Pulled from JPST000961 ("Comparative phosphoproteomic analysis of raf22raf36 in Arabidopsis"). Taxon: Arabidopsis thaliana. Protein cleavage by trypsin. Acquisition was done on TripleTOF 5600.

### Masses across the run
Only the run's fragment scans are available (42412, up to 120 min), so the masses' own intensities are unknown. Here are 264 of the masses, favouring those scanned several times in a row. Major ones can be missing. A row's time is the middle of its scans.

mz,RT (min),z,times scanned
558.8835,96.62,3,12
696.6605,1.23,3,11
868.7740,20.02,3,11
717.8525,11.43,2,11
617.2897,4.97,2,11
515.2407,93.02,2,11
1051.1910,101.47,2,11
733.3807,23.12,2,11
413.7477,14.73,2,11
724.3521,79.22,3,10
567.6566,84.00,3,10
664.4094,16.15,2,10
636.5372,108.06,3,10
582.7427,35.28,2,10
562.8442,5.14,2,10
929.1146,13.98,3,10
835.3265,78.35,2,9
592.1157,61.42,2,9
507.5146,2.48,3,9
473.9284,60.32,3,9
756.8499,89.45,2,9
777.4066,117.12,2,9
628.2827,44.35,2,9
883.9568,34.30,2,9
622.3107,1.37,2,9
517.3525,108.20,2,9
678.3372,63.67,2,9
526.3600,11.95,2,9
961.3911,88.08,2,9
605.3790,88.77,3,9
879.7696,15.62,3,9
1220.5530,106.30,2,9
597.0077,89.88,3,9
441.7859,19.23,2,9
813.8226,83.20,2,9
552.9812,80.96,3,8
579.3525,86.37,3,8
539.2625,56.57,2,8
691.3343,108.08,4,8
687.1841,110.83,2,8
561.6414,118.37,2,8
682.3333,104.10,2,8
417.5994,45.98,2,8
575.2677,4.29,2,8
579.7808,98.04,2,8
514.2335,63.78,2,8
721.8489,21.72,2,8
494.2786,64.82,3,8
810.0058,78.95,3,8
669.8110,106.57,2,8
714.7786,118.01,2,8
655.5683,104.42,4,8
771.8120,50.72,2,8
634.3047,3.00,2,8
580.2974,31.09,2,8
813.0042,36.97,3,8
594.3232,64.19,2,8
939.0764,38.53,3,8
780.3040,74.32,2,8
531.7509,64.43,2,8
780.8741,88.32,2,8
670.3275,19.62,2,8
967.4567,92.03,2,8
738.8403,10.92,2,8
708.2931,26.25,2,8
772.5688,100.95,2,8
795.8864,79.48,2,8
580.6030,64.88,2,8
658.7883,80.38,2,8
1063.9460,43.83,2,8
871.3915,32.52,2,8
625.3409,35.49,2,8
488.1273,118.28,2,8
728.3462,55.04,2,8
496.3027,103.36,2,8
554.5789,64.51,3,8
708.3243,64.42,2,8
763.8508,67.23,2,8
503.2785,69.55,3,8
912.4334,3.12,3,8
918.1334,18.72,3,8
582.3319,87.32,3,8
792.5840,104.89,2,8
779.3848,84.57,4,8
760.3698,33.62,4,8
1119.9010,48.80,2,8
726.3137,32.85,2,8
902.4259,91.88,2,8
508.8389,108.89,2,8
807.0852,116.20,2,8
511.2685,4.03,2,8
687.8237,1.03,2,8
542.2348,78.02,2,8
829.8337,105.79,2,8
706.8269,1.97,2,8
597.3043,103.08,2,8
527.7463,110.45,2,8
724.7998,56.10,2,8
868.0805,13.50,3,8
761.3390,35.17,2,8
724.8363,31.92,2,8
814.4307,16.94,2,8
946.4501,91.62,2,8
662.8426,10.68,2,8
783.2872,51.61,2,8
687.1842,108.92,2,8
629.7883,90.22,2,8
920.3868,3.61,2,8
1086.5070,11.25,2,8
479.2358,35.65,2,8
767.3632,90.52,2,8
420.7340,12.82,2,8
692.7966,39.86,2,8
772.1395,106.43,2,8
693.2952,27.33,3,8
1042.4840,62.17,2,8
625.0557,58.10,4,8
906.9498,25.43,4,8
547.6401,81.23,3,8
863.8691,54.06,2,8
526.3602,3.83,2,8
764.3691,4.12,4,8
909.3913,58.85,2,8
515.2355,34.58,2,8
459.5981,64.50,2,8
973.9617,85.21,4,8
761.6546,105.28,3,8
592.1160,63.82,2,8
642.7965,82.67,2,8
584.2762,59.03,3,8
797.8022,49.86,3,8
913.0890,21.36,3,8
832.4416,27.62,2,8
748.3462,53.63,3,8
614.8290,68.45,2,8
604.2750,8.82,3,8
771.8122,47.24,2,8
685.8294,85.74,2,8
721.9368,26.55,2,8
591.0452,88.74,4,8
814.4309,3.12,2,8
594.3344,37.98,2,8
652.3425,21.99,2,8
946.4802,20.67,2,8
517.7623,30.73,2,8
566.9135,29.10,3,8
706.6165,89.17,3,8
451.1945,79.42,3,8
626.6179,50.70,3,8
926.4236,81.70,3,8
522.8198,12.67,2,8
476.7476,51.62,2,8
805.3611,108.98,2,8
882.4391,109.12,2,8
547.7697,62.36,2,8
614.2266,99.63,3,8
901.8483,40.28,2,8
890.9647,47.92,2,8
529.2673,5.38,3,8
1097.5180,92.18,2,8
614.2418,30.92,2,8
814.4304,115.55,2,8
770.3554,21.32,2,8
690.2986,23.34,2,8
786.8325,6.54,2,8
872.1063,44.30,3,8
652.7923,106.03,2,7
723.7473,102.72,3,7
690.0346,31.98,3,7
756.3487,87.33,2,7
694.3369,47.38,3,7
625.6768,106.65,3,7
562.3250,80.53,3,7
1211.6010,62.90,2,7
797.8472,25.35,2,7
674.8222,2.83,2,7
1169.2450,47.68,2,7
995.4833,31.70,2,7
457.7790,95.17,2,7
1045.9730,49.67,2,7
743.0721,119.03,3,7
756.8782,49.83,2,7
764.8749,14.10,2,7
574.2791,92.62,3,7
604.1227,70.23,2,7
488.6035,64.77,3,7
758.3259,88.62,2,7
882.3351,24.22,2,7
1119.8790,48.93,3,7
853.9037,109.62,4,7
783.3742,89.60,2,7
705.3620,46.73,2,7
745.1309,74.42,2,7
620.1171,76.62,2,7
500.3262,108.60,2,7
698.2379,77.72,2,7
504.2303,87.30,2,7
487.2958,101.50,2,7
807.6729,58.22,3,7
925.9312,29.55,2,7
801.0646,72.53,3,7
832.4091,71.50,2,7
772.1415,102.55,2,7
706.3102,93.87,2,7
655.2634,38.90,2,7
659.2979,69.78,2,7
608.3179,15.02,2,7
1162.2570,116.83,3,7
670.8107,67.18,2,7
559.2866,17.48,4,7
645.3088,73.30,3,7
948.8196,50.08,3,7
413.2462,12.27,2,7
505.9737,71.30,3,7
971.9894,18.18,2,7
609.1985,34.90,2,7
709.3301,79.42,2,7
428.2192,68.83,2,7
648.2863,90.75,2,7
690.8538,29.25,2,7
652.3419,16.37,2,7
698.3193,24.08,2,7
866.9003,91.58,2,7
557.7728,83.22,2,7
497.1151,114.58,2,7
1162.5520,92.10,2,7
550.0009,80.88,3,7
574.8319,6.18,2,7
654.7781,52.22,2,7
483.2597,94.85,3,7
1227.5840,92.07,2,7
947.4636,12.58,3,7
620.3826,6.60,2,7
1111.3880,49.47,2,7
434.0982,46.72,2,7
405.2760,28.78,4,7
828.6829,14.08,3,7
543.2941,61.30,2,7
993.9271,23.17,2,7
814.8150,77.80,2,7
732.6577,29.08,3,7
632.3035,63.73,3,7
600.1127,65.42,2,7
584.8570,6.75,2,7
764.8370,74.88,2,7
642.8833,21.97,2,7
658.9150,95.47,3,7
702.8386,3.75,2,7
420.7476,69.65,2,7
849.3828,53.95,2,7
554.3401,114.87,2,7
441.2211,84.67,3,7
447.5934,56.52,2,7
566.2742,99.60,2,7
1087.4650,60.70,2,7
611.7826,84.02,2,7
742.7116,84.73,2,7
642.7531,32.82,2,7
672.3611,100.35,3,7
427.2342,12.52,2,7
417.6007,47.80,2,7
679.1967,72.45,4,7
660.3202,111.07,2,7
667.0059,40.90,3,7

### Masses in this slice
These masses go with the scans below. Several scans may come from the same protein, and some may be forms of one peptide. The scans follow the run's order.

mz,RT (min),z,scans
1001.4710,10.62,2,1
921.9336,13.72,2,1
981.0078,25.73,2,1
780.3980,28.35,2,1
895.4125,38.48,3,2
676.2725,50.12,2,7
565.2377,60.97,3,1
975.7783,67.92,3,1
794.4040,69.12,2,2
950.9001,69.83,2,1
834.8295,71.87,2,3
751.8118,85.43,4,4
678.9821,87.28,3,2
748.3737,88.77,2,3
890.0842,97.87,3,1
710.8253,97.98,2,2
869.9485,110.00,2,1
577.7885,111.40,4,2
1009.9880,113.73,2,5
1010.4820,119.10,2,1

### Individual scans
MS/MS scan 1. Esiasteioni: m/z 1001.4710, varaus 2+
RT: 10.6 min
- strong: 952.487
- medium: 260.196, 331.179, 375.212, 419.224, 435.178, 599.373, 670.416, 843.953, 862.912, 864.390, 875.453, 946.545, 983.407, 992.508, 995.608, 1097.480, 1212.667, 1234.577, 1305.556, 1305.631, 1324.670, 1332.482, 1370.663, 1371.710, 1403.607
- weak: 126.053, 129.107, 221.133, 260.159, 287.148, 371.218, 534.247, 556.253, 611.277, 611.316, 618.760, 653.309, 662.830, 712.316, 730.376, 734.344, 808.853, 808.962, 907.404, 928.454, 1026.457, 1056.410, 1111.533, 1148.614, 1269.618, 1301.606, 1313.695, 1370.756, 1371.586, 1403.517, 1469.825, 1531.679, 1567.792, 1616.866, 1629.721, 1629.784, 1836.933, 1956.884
Putative peptide: S[Phospho]MSFVGTHEYLAPEIIK, probable; or SMS[Phospho]FVGTHEYLAPEIIK, outside chance
Source protein: Serine/threonine-protein kinase RHS3 (RHS3, F4I4F2) (or a close relative)
Peak identities for the first candidate:
- 260.196: y2
- 599.373: y5
- 670.416: y6
- 946.545: y8
- 1212.667: y10
- 1313.695: y11
- 1370.756: y12
- 1469.825: y13
- 1616.866: y14
- 808.962: y14++
- 1056.410: b9
- 1332.482: b11
- 1403.607: b12
- 1629.721: b14
- 928.454: b16++
- 843.953: y15-NH3++
- 435.178: b4-H3PO4
- 534.247: b5-H3PO4
- 1234.577: b11-H3PO4
- 1305.556: b12-H3PO4
- 653.309: b12-H3PO4++
- 1531.679: b14-H3PO4
- 952.487: precursor-H3PO4++

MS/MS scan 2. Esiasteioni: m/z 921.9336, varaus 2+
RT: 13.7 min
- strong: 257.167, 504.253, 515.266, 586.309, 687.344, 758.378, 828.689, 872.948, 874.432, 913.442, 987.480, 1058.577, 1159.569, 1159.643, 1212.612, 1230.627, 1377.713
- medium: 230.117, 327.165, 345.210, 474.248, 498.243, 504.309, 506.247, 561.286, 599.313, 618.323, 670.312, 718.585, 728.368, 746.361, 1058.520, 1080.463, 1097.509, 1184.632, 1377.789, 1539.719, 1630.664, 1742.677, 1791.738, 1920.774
Putative peptide: LGS[Phospho]QFATAIQNASETPK, secure
Source protein: Protein PLASTID TRANSCRIPTIONALLY ACTIVE 16, chloroplastic (PTAC16, Q9STF2)
Peak identities:
- 345.210: y3
- 474.248: y4
- 561.286: y5
- 746.361: y7
- 874.432: y8
- 987.480: y9
- 1058.520: y10
- 1159.569: y11
- 1230.627: y12
- 1377.713: y13
- 1097.509: b10
- 728.368: y7-H2O
- 1212.612: y12-H2O
- 515.266: b5-H3PO4
- 586.309: b6-H3PO4
- 687.344: b7-H3PO4
- 758.378: b8-H3PO4
- 1080.463: b10-NH3
- 1184.632: b12-H3PO4
- 872.948: precursor-H3PO4++
- 913.442: precursor-NH3++

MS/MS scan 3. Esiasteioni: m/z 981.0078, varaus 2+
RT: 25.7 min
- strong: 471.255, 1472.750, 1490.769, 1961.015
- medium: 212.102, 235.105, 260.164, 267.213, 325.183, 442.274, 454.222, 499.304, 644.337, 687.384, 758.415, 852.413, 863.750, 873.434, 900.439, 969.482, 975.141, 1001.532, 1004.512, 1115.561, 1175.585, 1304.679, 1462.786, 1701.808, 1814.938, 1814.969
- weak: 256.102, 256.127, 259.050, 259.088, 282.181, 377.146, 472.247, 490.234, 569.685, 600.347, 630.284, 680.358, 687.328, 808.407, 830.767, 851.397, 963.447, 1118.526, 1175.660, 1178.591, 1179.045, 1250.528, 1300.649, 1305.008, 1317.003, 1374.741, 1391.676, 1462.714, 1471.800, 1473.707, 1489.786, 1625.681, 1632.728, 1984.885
Putative peptide: DFNLPQHPLIESVPNLQ, secure
Source protein: Small ribosomal subunit protein eS10y (RPS10B, Q9FFS8)
Peak identities:
- 260.164: y2
- 471.255: y4
- 1374.741: y12
- 1471.800: y13
- 377.146: b3
- 490.234: b4
- 852.413: b7
- 1175.585: b10
- 1304.679: b11
- 1391.676: b12
- 1490.769: b13
- 1701.808: b15
- 1814.938: b16
- 454.222: y4-NH3
- 644.337: b11-NH3++
- 687.328: b12-H2O++
- 1472.750: b13-H2O
- 1473.707: b13-NH3
- 235.105: a2
- 1462.786: a13
- 1961.015: precursor
- 212.102: internal PN
- 325.183: internal NLP

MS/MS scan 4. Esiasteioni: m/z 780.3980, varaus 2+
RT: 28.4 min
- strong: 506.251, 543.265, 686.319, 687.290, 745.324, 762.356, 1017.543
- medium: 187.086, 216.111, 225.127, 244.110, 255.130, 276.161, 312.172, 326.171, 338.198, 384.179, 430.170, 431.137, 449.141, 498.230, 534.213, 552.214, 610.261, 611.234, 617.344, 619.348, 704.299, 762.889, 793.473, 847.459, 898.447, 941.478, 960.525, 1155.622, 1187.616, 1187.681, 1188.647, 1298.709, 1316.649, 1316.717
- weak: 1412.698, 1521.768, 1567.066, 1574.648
Putative peptide: GWEGIGLEVITEEK, secure
Source protein: Glutathione S-transferase U5 (GSTU5, P46421)
Peak identities:
- 276.161: y2
- 506.251: y4
- 619.348: y5
- 847.459: y7
- 960.525: y8
- 1017.543: y9
- 1187.681: y11
- 1316.717: y12
- 244.110: b2
- 430.170: b4
- 543.265: b5
- 941.478: b9
- 1155.622: b11
- 1298.709: y12-H2O
- 216.111: a2

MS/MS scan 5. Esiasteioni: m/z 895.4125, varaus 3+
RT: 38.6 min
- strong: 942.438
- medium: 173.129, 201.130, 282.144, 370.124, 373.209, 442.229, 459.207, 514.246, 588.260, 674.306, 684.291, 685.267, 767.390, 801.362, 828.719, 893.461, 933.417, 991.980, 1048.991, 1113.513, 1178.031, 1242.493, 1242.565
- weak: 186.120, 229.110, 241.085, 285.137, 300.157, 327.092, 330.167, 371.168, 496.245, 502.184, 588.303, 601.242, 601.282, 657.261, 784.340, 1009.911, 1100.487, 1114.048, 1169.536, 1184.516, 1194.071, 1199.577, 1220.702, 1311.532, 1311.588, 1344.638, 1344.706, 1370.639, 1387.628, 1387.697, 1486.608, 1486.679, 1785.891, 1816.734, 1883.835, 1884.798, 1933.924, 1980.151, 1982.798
Putative peptide: SIEEENVPTTVDSGAADTTVKS[Phospho]PEK, probable
Source protein: Histone H1.2 (At2g30620, P26569)
Peak identities:
- 373.209: y3
- 767.390: y6
- 1370.639: y13
- 1883.835: y18
- 942.438: y18++
- 991.980: y19++
- 1048.991: y20++
- 1113.513: y21++
- 1178.031: y22++
- 1242.565: y23++
- 828.719: y23+++
- 201.130: b2
- 330.167: b3
- 459.207: b4
- 588.260: b5
- 801.362: b7
- 1100.487: b10
- 1199.577: b11
- 442.229: y4-H3PO4
- 1387.697: y14-H3PO4
- 1785.891: y18-H3PO4
- 893.461: y18-H3PO4++
- 933.417: y18-H2O++
- 1169.536: y22-NH3++
- 684.291: b6-H2O
- 685.267: b6-NH3
- 784.340: b7-NH3
- 173.129: a2
- 282.144: internal PTT-H2O
- 300.157: internal PTT
- 502.184: internal EEEN
- 514.246: internal PTTVD
- 601.282: internal PTTVDS

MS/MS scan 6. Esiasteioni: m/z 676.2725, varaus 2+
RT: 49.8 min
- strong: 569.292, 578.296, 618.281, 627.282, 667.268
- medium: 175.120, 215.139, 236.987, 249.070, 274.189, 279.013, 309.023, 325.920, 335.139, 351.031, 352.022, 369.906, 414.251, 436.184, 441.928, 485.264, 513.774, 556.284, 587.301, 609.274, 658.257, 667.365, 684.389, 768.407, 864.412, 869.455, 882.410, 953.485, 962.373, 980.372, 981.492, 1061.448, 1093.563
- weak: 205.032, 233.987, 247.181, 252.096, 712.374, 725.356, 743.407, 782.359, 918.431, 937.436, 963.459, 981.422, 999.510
Putative peptide: EGT[Phospho]TTGGRGT[Phospho]VR, uncertain; or EGTT[Phospho]TGGRGT[Phospho]VR, outside chance; or EGTTT[Phospho]GGRGT[Phospho]VR, outside chance
Source protein: Thylakoid soluble phosphoprotein (F13I12.120, Q9SD66)
Peak identities for the first candidate:
- 175.120: y1
- 274.189: y2
- 725.356: y6
- 782.359: y7
- 414.251: y4-H3PO4
- 684.389: y7-H3PO4
- 980.372: b10-H3PO4
- 627.282: precursor-H3PO4++
- 667.268: precursor-H2O++

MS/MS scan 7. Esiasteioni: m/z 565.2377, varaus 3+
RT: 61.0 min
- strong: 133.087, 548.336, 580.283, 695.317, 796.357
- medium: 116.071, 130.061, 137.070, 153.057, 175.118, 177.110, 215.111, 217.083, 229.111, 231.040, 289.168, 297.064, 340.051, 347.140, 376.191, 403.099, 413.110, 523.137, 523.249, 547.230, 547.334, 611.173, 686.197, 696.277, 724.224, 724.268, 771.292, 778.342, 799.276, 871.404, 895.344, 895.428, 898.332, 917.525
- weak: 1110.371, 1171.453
Putative peptide: NC[Glutathione]YIVTDGFSGGR, probable
Source protein: Calcium sensing receptor, chloroplastic (CAS, Q9FN48)
Peak identities:
- 175.118: y1
- 289.168: y3
- 376.191: y4
- 523.249: y5
- 580.283: y6
- 695.317: y7
- 796.357: y8
- 895.428: y9
- 523.137: b2
- 686.197: b3
- 799.276: b4
- 898.332: b5
- 1171.453: b8
- 215.111: y2-NH3
- 778.342: y8-H2O
- 217.083: internal TD

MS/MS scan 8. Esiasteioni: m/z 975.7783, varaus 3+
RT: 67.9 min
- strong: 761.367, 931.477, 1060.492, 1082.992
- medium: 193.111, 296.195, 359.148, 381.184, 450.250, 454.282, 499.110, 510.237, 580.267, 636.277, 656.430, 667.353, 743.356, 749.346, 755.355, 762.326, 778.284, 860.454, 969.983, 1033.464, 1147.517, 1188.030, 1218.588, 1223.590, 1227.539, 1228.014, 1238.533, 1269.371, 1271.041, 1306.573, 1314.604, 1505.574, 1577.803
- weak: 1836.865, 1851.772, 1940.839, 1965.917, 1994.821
Putative peptide: ISLASPAETS[Phospho]PDKGDASASEAVPDVTDSK, uncertain; or ISLASPAETSPDKGDAS[Phospho]ASEAVPDVTDSK, outside chance; or ISLASPAET[Phospho]SPDKGDASASEAVPDVTDSK, outside chance; or ISLAS[Phospho]PAETSPDKGDASASEAVPDVTDSK, outside chance
Source protein: Actin-related protein 9 (ARP9, Q9LSW2)
Peak identities for the first candidate:
- 761.367: y7
- 381.184: y7++
- 860.454: y8
- 931.477: y9
- 1060.492: y10
- 1147.517: y11
- 1218.588: y12
- 1227.539: y24++
- 1271.041: y25++
- 1306.573: y26++
- 1994.821: b20
- 1033.464: b21++
- 1082.992: b22++
- 1238.533: b25++
- 743.356: y7-H2O
- 296.195: b3-H2O
- 454.282: b5-H2O

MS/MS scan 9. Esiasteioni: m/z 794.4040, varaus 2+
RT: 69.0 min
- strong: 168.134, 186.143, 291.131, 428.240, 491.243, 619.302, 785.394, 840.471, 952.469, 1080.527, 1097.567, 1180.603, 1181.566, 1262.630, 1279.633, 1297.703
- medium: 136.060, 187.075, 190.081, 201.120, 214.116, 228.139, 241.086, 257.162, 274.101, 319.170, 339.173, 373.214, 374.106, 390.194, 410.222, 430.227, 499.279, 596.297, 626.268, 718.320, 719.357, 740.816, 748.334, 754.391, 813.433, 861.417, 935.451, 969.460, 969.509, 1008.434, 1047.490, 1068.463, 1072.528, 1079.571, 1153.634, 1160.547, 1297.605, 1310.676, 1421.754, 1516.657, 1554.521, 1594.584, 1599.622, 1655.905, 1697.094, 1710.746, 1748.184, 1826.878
Putative peptide: VNLTNANLEGATVTGN, secure
Source protein: Thylakoid lumenal 15 kDa protein 1, chloroplastic (At2g44920, O22160)
Peak identities:
- 190.081: y2
- 291.131: y3
- 390.194: y4
- 491.243: y5
- 619.302: y7
- 748.334: y8
- 861.417: y9
- 1160.547: y12
- 214.116: b2
- 428.240: b4
- 840.471: b8
- 969.509: b9
- 1097.567: b11
- 1297.703: b13
- 274.101: y3-NH3
- 410.222: b4-H2O
- 596.297: b6-NH3
- 952.469: b9-NH3
- 1079.571: b11-H2O
- 1080.527: b11-NH3
- 1180.603: b12-H2O
- 1181.566: b12-NH3
- 1279.633: b13-H2O
- 785.394: precursor-H2O++
- 201.120: internal TV

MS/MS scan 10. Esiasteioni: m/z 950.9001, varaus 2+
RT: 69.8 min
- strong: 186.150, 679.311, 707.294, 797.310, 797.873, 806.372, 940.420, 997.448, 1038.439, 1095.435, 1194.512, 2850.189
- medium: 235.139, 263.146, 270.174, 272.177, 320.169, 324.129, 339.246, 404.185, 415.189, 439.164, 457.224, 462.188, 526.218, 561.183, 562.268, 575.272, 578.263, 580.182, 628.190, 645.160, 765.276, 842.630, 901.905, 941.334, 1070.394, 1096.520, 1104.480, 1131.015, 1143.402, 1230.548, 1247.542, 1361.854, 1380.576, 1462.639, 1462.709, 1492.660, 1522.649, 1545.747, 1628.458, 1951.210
Putative peptide: YVEEWVGPGSPM[Oxidation]NS[Phospho]PR, secure
Source protein: tRNA (carboxymethyluridine(34)-5-O)-methyltransferase (TRM9, Q94A09)
Peak identities:
- 272.177: y2
- 439.164: y3
- 797.310: y6
- 941.334: y8
- 1038.439: y9
- 1095.435: y10
- 1194.512: y11
- 1380.576: y12
- 263.146: b2
- 707.294: b5
- 806.372: b6
- 1104.480: b10
- 1462.639: b13
- 462.188: y8-H2O++
- 940.420: y9-H3PO4
- 997.448: y10-H3PO4
- 1096.520: y11-H3PO4
- 1492.660: y13-NH3
- 235.139: a2
- 679.311: a5
- 901.905: precursor-H3PO4++

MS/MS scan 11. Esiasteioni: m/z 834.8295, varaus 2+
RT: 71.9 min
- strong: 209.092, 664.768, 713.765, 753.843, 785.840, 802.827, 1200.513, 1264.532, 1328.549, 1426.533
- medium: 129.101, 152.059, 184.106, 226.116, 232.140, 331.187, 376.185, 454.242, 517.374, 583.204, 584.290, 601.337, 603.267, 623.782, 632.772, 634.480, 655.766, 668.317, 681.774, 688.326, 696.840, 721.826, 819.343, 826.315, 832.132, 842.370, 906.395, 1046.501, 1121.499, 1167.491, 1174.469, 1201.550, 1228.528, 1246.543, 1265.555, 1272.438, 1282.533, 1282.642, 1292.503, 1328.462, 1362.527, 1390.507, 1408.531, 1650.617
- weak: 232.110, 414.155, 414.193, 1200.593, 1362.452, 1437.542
Putative peptide: NKPGGFSS[Phospho]M[Oxidation]GSM[Oxidation]GSGR, outside chance; or NKPGGFSSM[Oxidation]GS[Phospho]M[Oxidation]GSGR, outside chance; or NKPGGFS[Phospho]SM[Oxidation]GSM[Oxidation]GSGR, outside chance; or NKPGGFSSM[Oxidation]GSM[Oxidation]GS[Phospho]GR, outside chance
Source protein: Coatomer subunit delta (At5g05010, Q93Y22)
Peak identities for the first candidate:
- 232.140: y2
- 376.185: y4
- 1272.438: y12
- 1426.533: y14
- 713.765: y14++
- 454.242: b5
- 688.326: b7
- 1437.542: b14
- 1174.469: y12-H3PO4
- 1328.549: y14-H3PO4
- 1362.527: y14-CH4SO
- 1408.531: y14-H2O
- 664.768: y14-H3PO4++
- 226.116: b2-NH3
- 584.290: b6-NH3
- 785.840: precursor-H3PO4++
- 802.827: precursor-CH4SO++
- 826.315: precursor-NH3++

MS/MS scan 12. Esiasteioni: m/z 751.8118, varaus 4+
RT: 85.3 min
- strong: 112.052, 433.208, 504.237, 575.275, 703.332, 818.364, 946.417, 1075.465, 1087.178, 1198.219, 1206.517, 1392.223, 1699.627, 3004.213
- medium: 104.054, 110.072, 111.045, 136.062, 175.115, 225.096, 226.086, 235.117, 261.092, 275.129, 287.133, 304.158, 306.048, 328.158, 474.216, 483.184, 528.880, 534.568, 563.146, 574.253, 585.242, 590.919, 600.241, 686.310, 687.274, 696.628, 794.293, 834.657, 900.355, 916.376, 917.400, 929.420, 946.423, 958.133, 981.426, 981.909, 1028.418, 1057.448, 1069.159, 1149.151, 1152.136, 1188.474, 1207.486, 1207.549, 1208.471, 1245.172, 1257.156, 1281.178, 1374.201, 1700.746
Putative peptide: HSEENQS[Phospho]PHHHANNVMEQDQAAEER, probable
Source protein: AT-rich interactive domain-containing protein 3 (ARID3, Q940Y3)
Peak identities:
- 175.115: y1
- 304.158: y2
- 433.208: y3
- 504.237: y4
- 575.275: y5
- 703.332: y6
- 818.364: y7
- 946.423: y8
- 1075.465: y9
- 1206.517: y10
- 225.096: b2
- 483.184: b4
- 1699.627: b14
- 600.241: b15+++
- 287.133: y2-NH3
- 686.310: y6-NH3
- 929.420: y8-NH3
- 1057.448: y9-H2O
- 1188.474: y10-H2O
- 794.293: b7-H3PO4
- 1028.418: b9-H3PO4
- 687.274: b12-H3PO4++
- 1700.746: b15-H3PO4
- 916.376: b16-H3PO4++
- 3004.213: precursor
- 235.117: internal PH
- 261.092: internal ME
- 275.129: internal HH
- 328.158: internal NNV
- 104.054: M immonium
- 110.072: H immonium

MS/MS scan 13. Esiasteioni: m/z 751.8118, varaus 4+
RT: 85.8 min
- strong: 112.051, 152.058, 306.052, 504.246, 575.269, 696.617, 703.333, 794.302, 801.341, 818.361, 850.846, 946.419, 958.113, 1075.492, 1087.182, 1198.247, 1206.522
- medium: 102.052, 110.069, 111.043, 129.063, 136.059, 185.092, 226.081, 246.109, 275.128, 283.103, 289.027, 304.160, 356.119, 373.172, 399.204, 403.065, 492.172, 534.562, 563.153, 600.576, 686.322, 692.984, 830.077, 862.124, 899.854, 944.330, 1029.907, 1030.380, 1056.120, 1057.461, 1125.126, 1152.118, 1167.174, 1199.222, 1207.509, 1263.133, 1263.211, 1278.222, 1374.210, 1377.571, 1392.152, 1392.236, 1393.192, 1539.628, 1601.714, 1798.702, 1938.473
The same precursor as scan 12 and at about the same time. A modification may sit on another residue here, which would move the fragments between the two sites. Shared peaks include scan 12's y2, y4, y5, y6, y7, y8 and y10.
Putative peptide: HS[Phospho]EENQSPHHHANNVMEQDQAAEER, favoured; or HSEENQS[Phospho]PHHHANNVMEQDQAAEER, outside chance
Source protein: AT-rich interactive domain-containing protein 3 (ARID3, Q940Y3)
Peak identities for the first candidate:
- 304.160: y2
- 504.246: y4
- 575.269: y5
- 703.333: y6
- 818.361: y7
- 946.419: y8
- 1075.492: y9
- 1206.522: y10
- 563.153: b4
- 1798.702: b15
- 899.854: b15++
- 1029.907: b17++
- 686.322: y6-NH3
- 801.341: y7-NH3
- 1057.461: y9-H2O
- 794.302: b7-H3PO4
- 850.846: b15-H3PO4++
- 185.092: internal SP
- 275.128: internal HH
- 399.204: internal ANNV
- 110.069: H immonium
- 1207.509: y10 isotope

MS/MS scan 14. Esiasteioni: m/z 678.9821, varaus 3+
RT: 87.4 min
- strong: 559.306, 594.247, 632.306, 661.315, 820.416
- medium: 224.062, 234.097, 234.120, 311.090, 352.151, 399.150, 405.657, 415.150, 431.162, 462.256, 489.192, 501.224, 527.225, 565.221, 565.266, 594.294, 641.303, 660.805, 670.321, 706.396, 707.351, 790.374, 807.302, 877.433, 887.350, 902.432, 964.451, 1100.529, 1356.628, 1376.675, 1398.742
Putative peptide: S[Phospho]YTNLLDLASGNFPVMGR, uncertain; or SY[Phospho]TNLLDLASGNFPVMGR, outside chance; or SYT[Phospho]NLLDLASGNFPVMGR, outside chance
Source protein: Probable alpha,alpha-trehalose-phosphate synthase [UDP-forming] 7 (TPS7, Q9LMI0)
Peak identities for the first candidate:
- 462.256: y4
- 559.306: y5
- 706.396: y6
- 820.416: y7
- 877.433: y8
- 964.451: y9
- 632.306: y12++
- 1376.675: y13
- 887.350: b7
- 902.432: b8-H3PO4

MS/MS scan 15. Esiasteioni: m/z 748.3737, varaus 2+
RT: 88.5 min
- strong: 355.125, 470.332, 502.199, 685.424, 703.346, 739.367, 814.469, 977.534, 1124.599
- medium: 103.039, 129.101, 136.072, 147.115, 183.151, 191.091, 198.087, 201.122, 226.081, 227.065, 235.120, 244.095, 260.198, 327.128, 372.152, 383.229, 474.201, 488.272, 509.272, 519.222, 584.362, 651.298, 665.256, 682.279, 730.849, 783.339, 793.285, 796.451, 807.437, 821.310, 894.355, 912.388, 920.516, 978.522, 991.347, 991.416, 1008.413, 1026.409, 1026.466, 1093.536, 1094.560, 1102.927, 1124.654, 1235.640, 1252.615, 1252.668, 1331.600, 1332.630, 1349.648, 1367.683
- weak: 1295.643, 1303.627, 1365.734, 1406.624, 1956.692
Putative peptide: QDQFYETNPLLK, secure
Source protein: Thylakoid soluble phosphoprotein (F13I12.120, Q9SD66)
Peak identities:
- 147.115: y1
- 260.198: y2
- 470.332: y4
- 584.362: y5
- 685.424: y6
- 814.469: y7
- 977.534: y8
- 1124.599: y9
- 1252.668: y10
- 1367.683: y11
- 244.095: b2
- 372.152: b3
- 519.222: b4
- 682.279: b5
- 912.388: b7
- 1026.409: b8
- 1349.648: b11
- 129.101: y1-H2O
- 796.451: y7-H2O
- 1235.640: y10-NH3
- 226.081: b2-H2O
- 227.065: b2-NH3
- 355.125: b3-NH3
- 502.199: b4-NH3
- 665.256: b5-NH3
- 894.355: b7-H2O
- 1008.413: b8-H2O
- 1331.600: b11-H2O
- 1332.630: b11-NH3
- 739.367: precursor-H2O++
- 978.522: y8 isotope

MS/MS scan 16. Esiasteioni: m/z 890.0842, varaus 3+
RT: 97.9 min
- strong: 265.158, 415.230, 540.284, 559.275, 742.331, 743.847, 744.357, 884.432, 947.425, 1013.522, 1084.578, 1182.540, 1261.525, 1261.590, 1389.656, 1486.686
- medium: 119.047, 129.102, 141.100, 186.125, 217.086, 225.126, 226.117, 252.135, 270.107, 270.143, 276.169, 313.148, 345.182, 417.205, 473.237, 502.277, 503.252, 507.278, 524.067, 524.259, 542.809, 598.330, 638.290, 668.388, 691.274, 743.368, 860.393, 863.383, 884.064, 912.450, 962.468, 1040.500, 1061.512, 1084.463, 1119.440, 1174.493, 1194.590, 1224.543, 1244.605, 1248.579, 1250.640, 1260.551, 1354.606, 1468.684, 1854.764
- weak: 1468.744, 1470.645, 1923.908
Putative peptide: S[Phospho]LSFKPATQAAPQSNLSDWGSPNGK, favoured; or SLS[Phospho]FKPATQAAPQSNLSDWGSPNGK, outside chance
Source protein: Zinc finger CCCH domain-containing protein 47 (At3g55980, Q93ZS9)
Peak identities for the first candidate:
- 415.230: y4
- 502.277: y5
- 559.275: y6
- 860.393: y8
- 947.425: y9
- 1261.590: y12
- 1389.656: y13
- 1486.686: y14
- 743.847: y14++
- 1013.522: y20++
- 1194.590: y23++
- 912.450: b8
- 1040.500: b9
- 1182.540: b11
- 1923.908: b18
- 962.468: b18++
- 129.102: y1-H2O
- 186.125: y2-H2O
- 1244.605: y12-NH3
- 1468.684: y14-H2O
- 270.143: b3-H3PO4
- 417.205: b4-H3PO4
- 313.148: b5-H2O++
- 507.278: b10-H3PO4++
- 1084.578: b11-H3PO4
- 542.809: b11-H3PO4++
- 1224.543: b23-NH3++
- 884.064: precursor-H2O+++
- 884.432: precursor-NH3+++
- 226.117: internal PQ
- 276.169: internal FK
- 540.284: internal PQSNL
- 744.357: y14++ isotope

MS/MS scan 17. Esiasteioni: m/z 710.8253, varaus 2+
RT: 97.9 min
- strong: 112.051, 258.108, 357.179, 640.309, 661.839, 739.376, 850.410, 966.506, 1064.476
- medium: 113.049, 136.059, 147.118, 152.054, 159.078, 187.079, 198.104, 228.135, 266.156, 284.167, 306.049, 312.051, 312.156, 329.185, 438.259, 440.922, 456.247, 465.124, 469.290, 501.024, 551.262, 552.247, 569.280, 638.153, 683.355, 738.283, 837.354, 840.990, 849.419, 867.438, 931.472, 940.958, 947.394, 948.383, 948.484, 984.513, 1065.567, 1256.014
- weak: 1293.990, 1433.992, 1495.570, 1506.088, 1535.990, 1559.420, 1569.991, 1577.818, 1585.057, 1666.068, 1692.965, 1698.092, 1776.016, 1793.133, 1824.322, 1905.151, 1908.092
Putative peptide: DAAVVQVASS[Phospho]EHK, uncertain; or DAAVVQVAS[Phospho]SEHK, uncertain
Source protein: SAP domain-containing protein (AXX17_At4g45060, A0A178V0X9)
Peak identities for the first candidate:
- 147.118: y1
- 284.167: y2
- 738.283: y6
- 837.354: y7
- 1064.476: y9
- 187.079: b2
- 258.108: b3
- 357.179: b4
- 456.247: b5
- 683.355: b7
- 569.280: y5-H3PO4
- 640.309: y6-H3PO4
- 739.376: y7-H3PO4
- 867.438: y8-H3PO4
- 947.394: y8-H2O
- 948.383: y8-NH3
- 966.506: y9-H3PO4
- 1065.567: y10-H3PO4
- 159.078: a2
- 329.185: a4
- 661.839: precursor-H3PO4++
- 228.135: internal VQ

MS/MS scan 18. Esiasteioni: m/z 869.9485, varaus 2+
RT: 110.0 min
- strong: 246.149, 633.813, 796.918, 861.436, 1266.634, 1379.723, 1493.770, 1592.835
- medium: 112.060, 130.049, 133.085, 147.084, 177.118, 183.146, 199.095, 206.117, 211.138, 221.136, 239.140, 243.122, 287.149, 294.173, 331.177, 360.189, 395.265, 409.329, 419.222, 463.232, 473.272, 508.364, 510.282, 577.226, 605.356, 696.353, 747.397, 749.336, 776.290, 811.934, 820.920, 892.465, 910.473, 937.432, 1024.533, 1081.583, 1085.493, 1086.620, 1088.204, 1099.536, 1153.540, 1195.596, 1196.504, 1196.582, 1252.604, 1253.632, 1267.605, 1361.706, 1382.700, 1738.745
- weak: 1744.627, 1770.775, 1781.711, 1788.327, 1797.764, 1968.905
Putative peptide: IPIIADADTGGGNALNVQ, secure
Source protein: At1g21440 (At1g21440, Q501F7)
Peak identities:
- 246.149: y2
- 360.189: y3
- 473.272: y4
- 910.473: b9
- 1024.533: b11
- 1195.596: b13
- 1266.634: b14
- 1379.723: b15
- 1493.770: b16
- 1592.835: b17
- 130.049: y1-NH3
- 605.356: b6-H2O
- 892.465: b9-H2O
- 1361.706: b15-H2O
- 183.146: a2
- 861.436: precursor-NH3++
- 395.265: internal PIIA
- 1196.582: b13 isotope

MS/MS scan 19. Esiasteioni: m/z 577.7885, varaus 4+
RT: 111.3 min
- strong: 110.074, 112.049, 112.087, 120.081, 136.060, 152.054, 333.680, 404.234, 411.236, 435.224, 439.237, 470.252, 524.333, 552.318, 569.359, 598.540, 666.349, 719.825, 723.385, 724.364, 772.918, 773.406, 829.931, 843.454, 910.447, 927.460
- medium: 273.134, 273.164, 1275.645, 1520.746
Putative peptide: RPAGGLNGFGSHRPAS[Phospho]PVTHGR, probable; or RPAGGLNGFGS[Phospho]HRPASPVTHGR, outside chance
Source protein: Eukaryotic translation initiation factor 4G (EIF4G, Q76E23)
Peak identities for the first candidate:
- 470.252: y4
- 719.825: y13++
- 439.237: b5
- 552.318: b6
- 666.349: b7
- 333.680: b7++
- 723.385: b8
- 927.460: b10
- 829.931: y16-H3PO4++
- 910.447: b10-NH3
- 411.236: a5
- 435.224: internal PVTH
- 110.074: H immonium
- 112.087: R-NH3 immonium
- 120.081: F immonium

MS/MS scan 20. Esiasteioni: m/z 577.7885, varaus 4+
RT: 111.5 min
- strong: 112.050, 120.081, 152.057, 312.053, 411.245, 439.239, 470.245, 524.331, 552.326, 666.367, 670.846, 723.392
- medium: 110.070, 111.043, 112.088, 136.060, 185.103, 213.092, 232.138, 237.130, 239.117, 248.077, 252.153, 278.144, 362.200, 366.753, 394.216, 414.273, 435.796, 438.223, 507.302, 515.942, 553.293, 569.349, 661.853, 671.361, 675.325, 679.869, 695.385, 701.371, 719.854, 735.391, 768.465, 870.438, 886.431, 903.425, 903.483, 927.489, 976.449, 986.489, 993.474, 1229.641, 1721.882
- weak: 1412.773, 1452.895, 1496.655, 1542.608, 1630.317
Same precursor as scan 19 and at about the same time. The peaks in common include scan 19's b5, b6, b8 and y4.
Putative peptide: RPAGGLNGFGSHRPAS[Phospho]PVTHGR, secure
Source protein: Eukaryotic translation initiation factor 4G (EIF4G, Q76E23)
Peak identities:
- 232.138: y2
- 185.103: y3++
- 470.245: y4
- 719.854: y13++
- 439.239: b5
- 552.326: b6
- 666.367: b7
- 723.392: b8
- 362.200: b8++
- 870.438: b9
- 927.489: b10
- 735.391: y7-H3PO4
- 903.483: y9-H3PO4
- 670.846: y13-H3PO4++
- 237.130: b2-NH3
- 411.245: a5
- 524.331: a6
- 695.385: a8
- 553.293: precursor-H3PO4++++
- 239.117: internal TH
- 438.223: internal GSHR
- 110.070: H immonium
- 112.088: R-NH3 immonium
- 120.081: F immonium

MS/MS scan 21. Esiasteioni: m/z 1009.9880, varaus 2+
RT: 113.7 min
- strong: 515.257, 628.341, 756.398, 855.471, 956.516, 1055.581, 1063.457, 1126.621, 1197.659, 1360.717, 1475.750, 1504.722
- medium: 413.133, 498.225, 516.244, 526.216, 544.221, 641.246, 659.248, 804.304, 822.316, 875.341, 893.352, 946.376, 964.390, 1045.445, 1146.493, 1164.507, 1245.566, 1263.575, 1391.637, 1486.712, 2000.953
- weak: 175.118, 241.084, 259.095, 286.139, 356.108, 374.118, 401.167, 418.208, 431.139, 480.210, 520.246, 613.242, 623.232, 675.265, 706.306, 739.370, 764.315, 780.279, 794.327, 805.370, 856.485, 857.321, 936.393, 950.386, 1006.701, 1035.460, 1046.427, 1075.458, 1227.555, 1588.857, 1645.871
Putative peptide: EEDGIDYAAVTVQLPGGER, secure
Source protein: Oxygen-evolving enhancer protein 1-1, chloroplastic (PSBO1, P23321) (or a close relative)
Peak identities:
- 175.118: y1
- 418.208: y4
- 515.257: y5
- 628.341: y6
- 756.398: y7
- 855.471: y8
- 956.516: y9
- 1055.581: y10
- 1126.621: y11
- 1197.659: y12
- 1360.717: y13
- 1475.750: y14
- 1588.857: y15
- 1645.871: y16
- 259.095: b2
- 374.118: b3
- 431.139: b4
- 544.221: b5
- 659.248: b6
- 822.316: b7
- 893.352: b8
- 964.390: b9
- 1063.457: b10
- 1164.507: b11
- 1263.575: b12
- 1391.637: b13
- 1504.722: b14
- 498.225: y5-NH3
- 739.370: y7-NH3
- 241.084: b2-H2O
- 356.108: b3-H2O
- 413.133: b4-H2O
- 526.216: b5-H2O
- 641.246: b6-H2O
- 804.304: b7-H2O
- 875.341: b8-H2O
- 946.376: b9-H2O
- 1045.445: b10-H2O
- 1146.493: b11-H2O
- 1245.566: b12-H2O
- 1486.712: b14-H2O
- 794.327: a7
- 936.393: a9
- 1035.460: a10
- 286.139: internal DGI
- 401.167: internal DGID
- 856.485: y8 isotope

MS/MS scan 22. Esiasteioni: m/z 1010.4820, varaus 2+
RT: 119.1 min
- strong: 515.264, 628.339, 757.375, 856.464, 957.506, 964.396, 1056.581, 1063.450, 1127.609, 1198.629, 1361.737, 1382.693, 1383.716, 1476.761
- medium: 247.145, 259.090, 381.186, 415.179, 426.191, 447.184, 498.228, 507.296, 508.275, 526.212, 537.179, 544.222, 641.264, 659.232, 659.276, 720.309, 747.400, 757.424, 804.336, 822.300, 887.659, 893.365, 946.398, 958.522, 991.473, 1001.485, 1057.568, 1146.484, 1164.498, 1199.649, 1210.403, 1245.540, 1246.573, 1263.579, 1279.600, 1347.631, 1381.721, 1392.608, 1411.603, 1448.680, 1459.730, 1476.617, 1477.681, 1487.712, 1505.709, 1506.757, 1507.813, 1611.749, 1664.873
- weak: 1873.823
Against scan 21, this peptide measures about 0.99 Da heavier. Shared peaks include that scan's b7, b8, b9, b10, b11, b12, y5 and y6. Shifted by that mass: scan 21's b13 to 1392.608, b14 to 1505.709, y7 to 757.375, y8 to 856.464, y9 to 957.506.
Putative peptide: EEDGIDYAAVTVQ[Deamidated]LPGGER, secure
Source protein: Oxygen-evolving enhancer protein 1-1, chloroplastic (PSBO1, P23321) (or a close relative)
Peak identities:
- 515.264: y5
- 628.339: y6
- 757.375: y7
- 856.464: y8
- 957.506: y9
- 1056.581: y10
- 1127.609: y11
- 1198.629: y12
- 1361.737: y13
- 1476.761: y14
- 259.090: b2
- 544.222: b5
- 659.232: b6
- 822.300: b7
- 893.365: b8
- 964.396: b9
- 1063.450: b10
- 1164.498: b11
- 1263.579: b12
- 1392.608: b13
- 1505.709: b14
- 498.228: y5-NH3
- 1459.730: y14-NH3
- 1873.823: y18-NH3
- 526.212: b5-H2O
- 641.264: b6-H2O
- 804.336: b7-H2O
- 946.398: b9-H2O
- 1146.484: b11-H2O
- 1245.540: b12-H2O
- 1487.712: b14-H2O
- 1001.485: precursor-H2O++
- 415.179: internal EDGI
- 958.522: y9 isotope
- 1057.568: y10 isotope
- 1199.649: y12 isotope

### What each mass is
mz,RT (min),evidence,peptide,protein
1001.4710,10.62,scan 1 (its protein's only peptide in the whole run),S[Phospho]MSFVGTHEYLAPEIIK (site uncertain),RHS3 (or a close relative) (rests on one peptide)
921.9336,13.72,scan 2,LGS[Phospho]QFATAIQNASETPK,PTAC16
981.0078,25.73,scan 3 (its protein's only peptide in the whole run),DFNLPQHPLIESVPNLQ,RPS10B (rests on one peptide)
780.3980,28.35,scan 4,GWEGIGLEVITEEK,GSTU5
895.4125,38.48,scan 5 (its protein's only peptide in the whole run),SIEEENVPTTVDSGAADTTVKS[Phospho]PEK,At2g30620 (rests on one peptide)
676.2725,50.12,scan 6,EGT[Phospho]TTGGRGT[Phospho]VR (site uncertain),F13I12.120
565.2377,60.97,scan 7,NC[Glutathione]YIVTDGFSGGR,CAS
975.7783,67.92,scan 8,ISLASPAETS[Phospho]PDKGDASASEAVPDVTDSK (site uncertain),ARP9
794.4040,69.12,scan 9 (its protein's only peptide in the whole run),VNLTNANLEGATVTGN,At2g44920 (rests on one peptide)
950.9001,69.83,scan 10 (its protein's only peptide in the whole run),YVEEWVGPGSPM[Oxidation]NS[Phospho]PR,TRM9 (rests on one peptide)
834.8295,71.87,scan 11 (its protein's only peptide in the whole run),NKPGGFSS[Phospho]M[Oxidation]GSM[Oxidation]GSGR (site uncertain),At5g05010 (rests on one peptide)
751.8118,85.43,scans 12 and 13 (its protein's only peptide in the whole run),HSEENQS[Phospho]PHHHANNVMEQDQAAEER,ARID3 (rests on one peptide)
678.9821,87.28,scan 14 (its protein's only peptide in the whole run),S[Phospho]YTNLLDLASGNFPVMGR (site uncertain),TPS7 (rests on one peptide)
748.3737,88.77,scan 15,QDQFYETNPLLK,F13I12.120
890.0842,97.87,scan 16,S[Phospho]LSFKPATQAAPQSNLSDWGSPNGK (site uncertain),At3g55980
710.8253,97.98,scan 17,DAAVVQVASS[Phospho]EHK (site uncertain),SAP domain-containing protein (A0A178V0X9)
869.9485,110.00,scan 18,IPIIADADTGGGNALNVQ,At1g21440 (Q501F7)
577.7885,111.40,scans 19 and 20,RPAGGLNGFGSHRPAS[Phospho]PVTHGR,EIF4G
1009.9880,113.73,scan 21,EEDGIDYAAVTVQLPGGER,PSBO1 (or a close relative)
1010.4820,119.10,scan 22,EEDGIDYAAVTVQ[Deamidated]LPGGER,PSBO1 (or a close relative)

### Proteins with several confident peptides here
- Scans 6 and 15: 2 peptides of Thylakoid soluble phosphoprotein (F13I12.120, Q9SD66). These scans cover residues 45-56 and 62-73 of its 100 residues.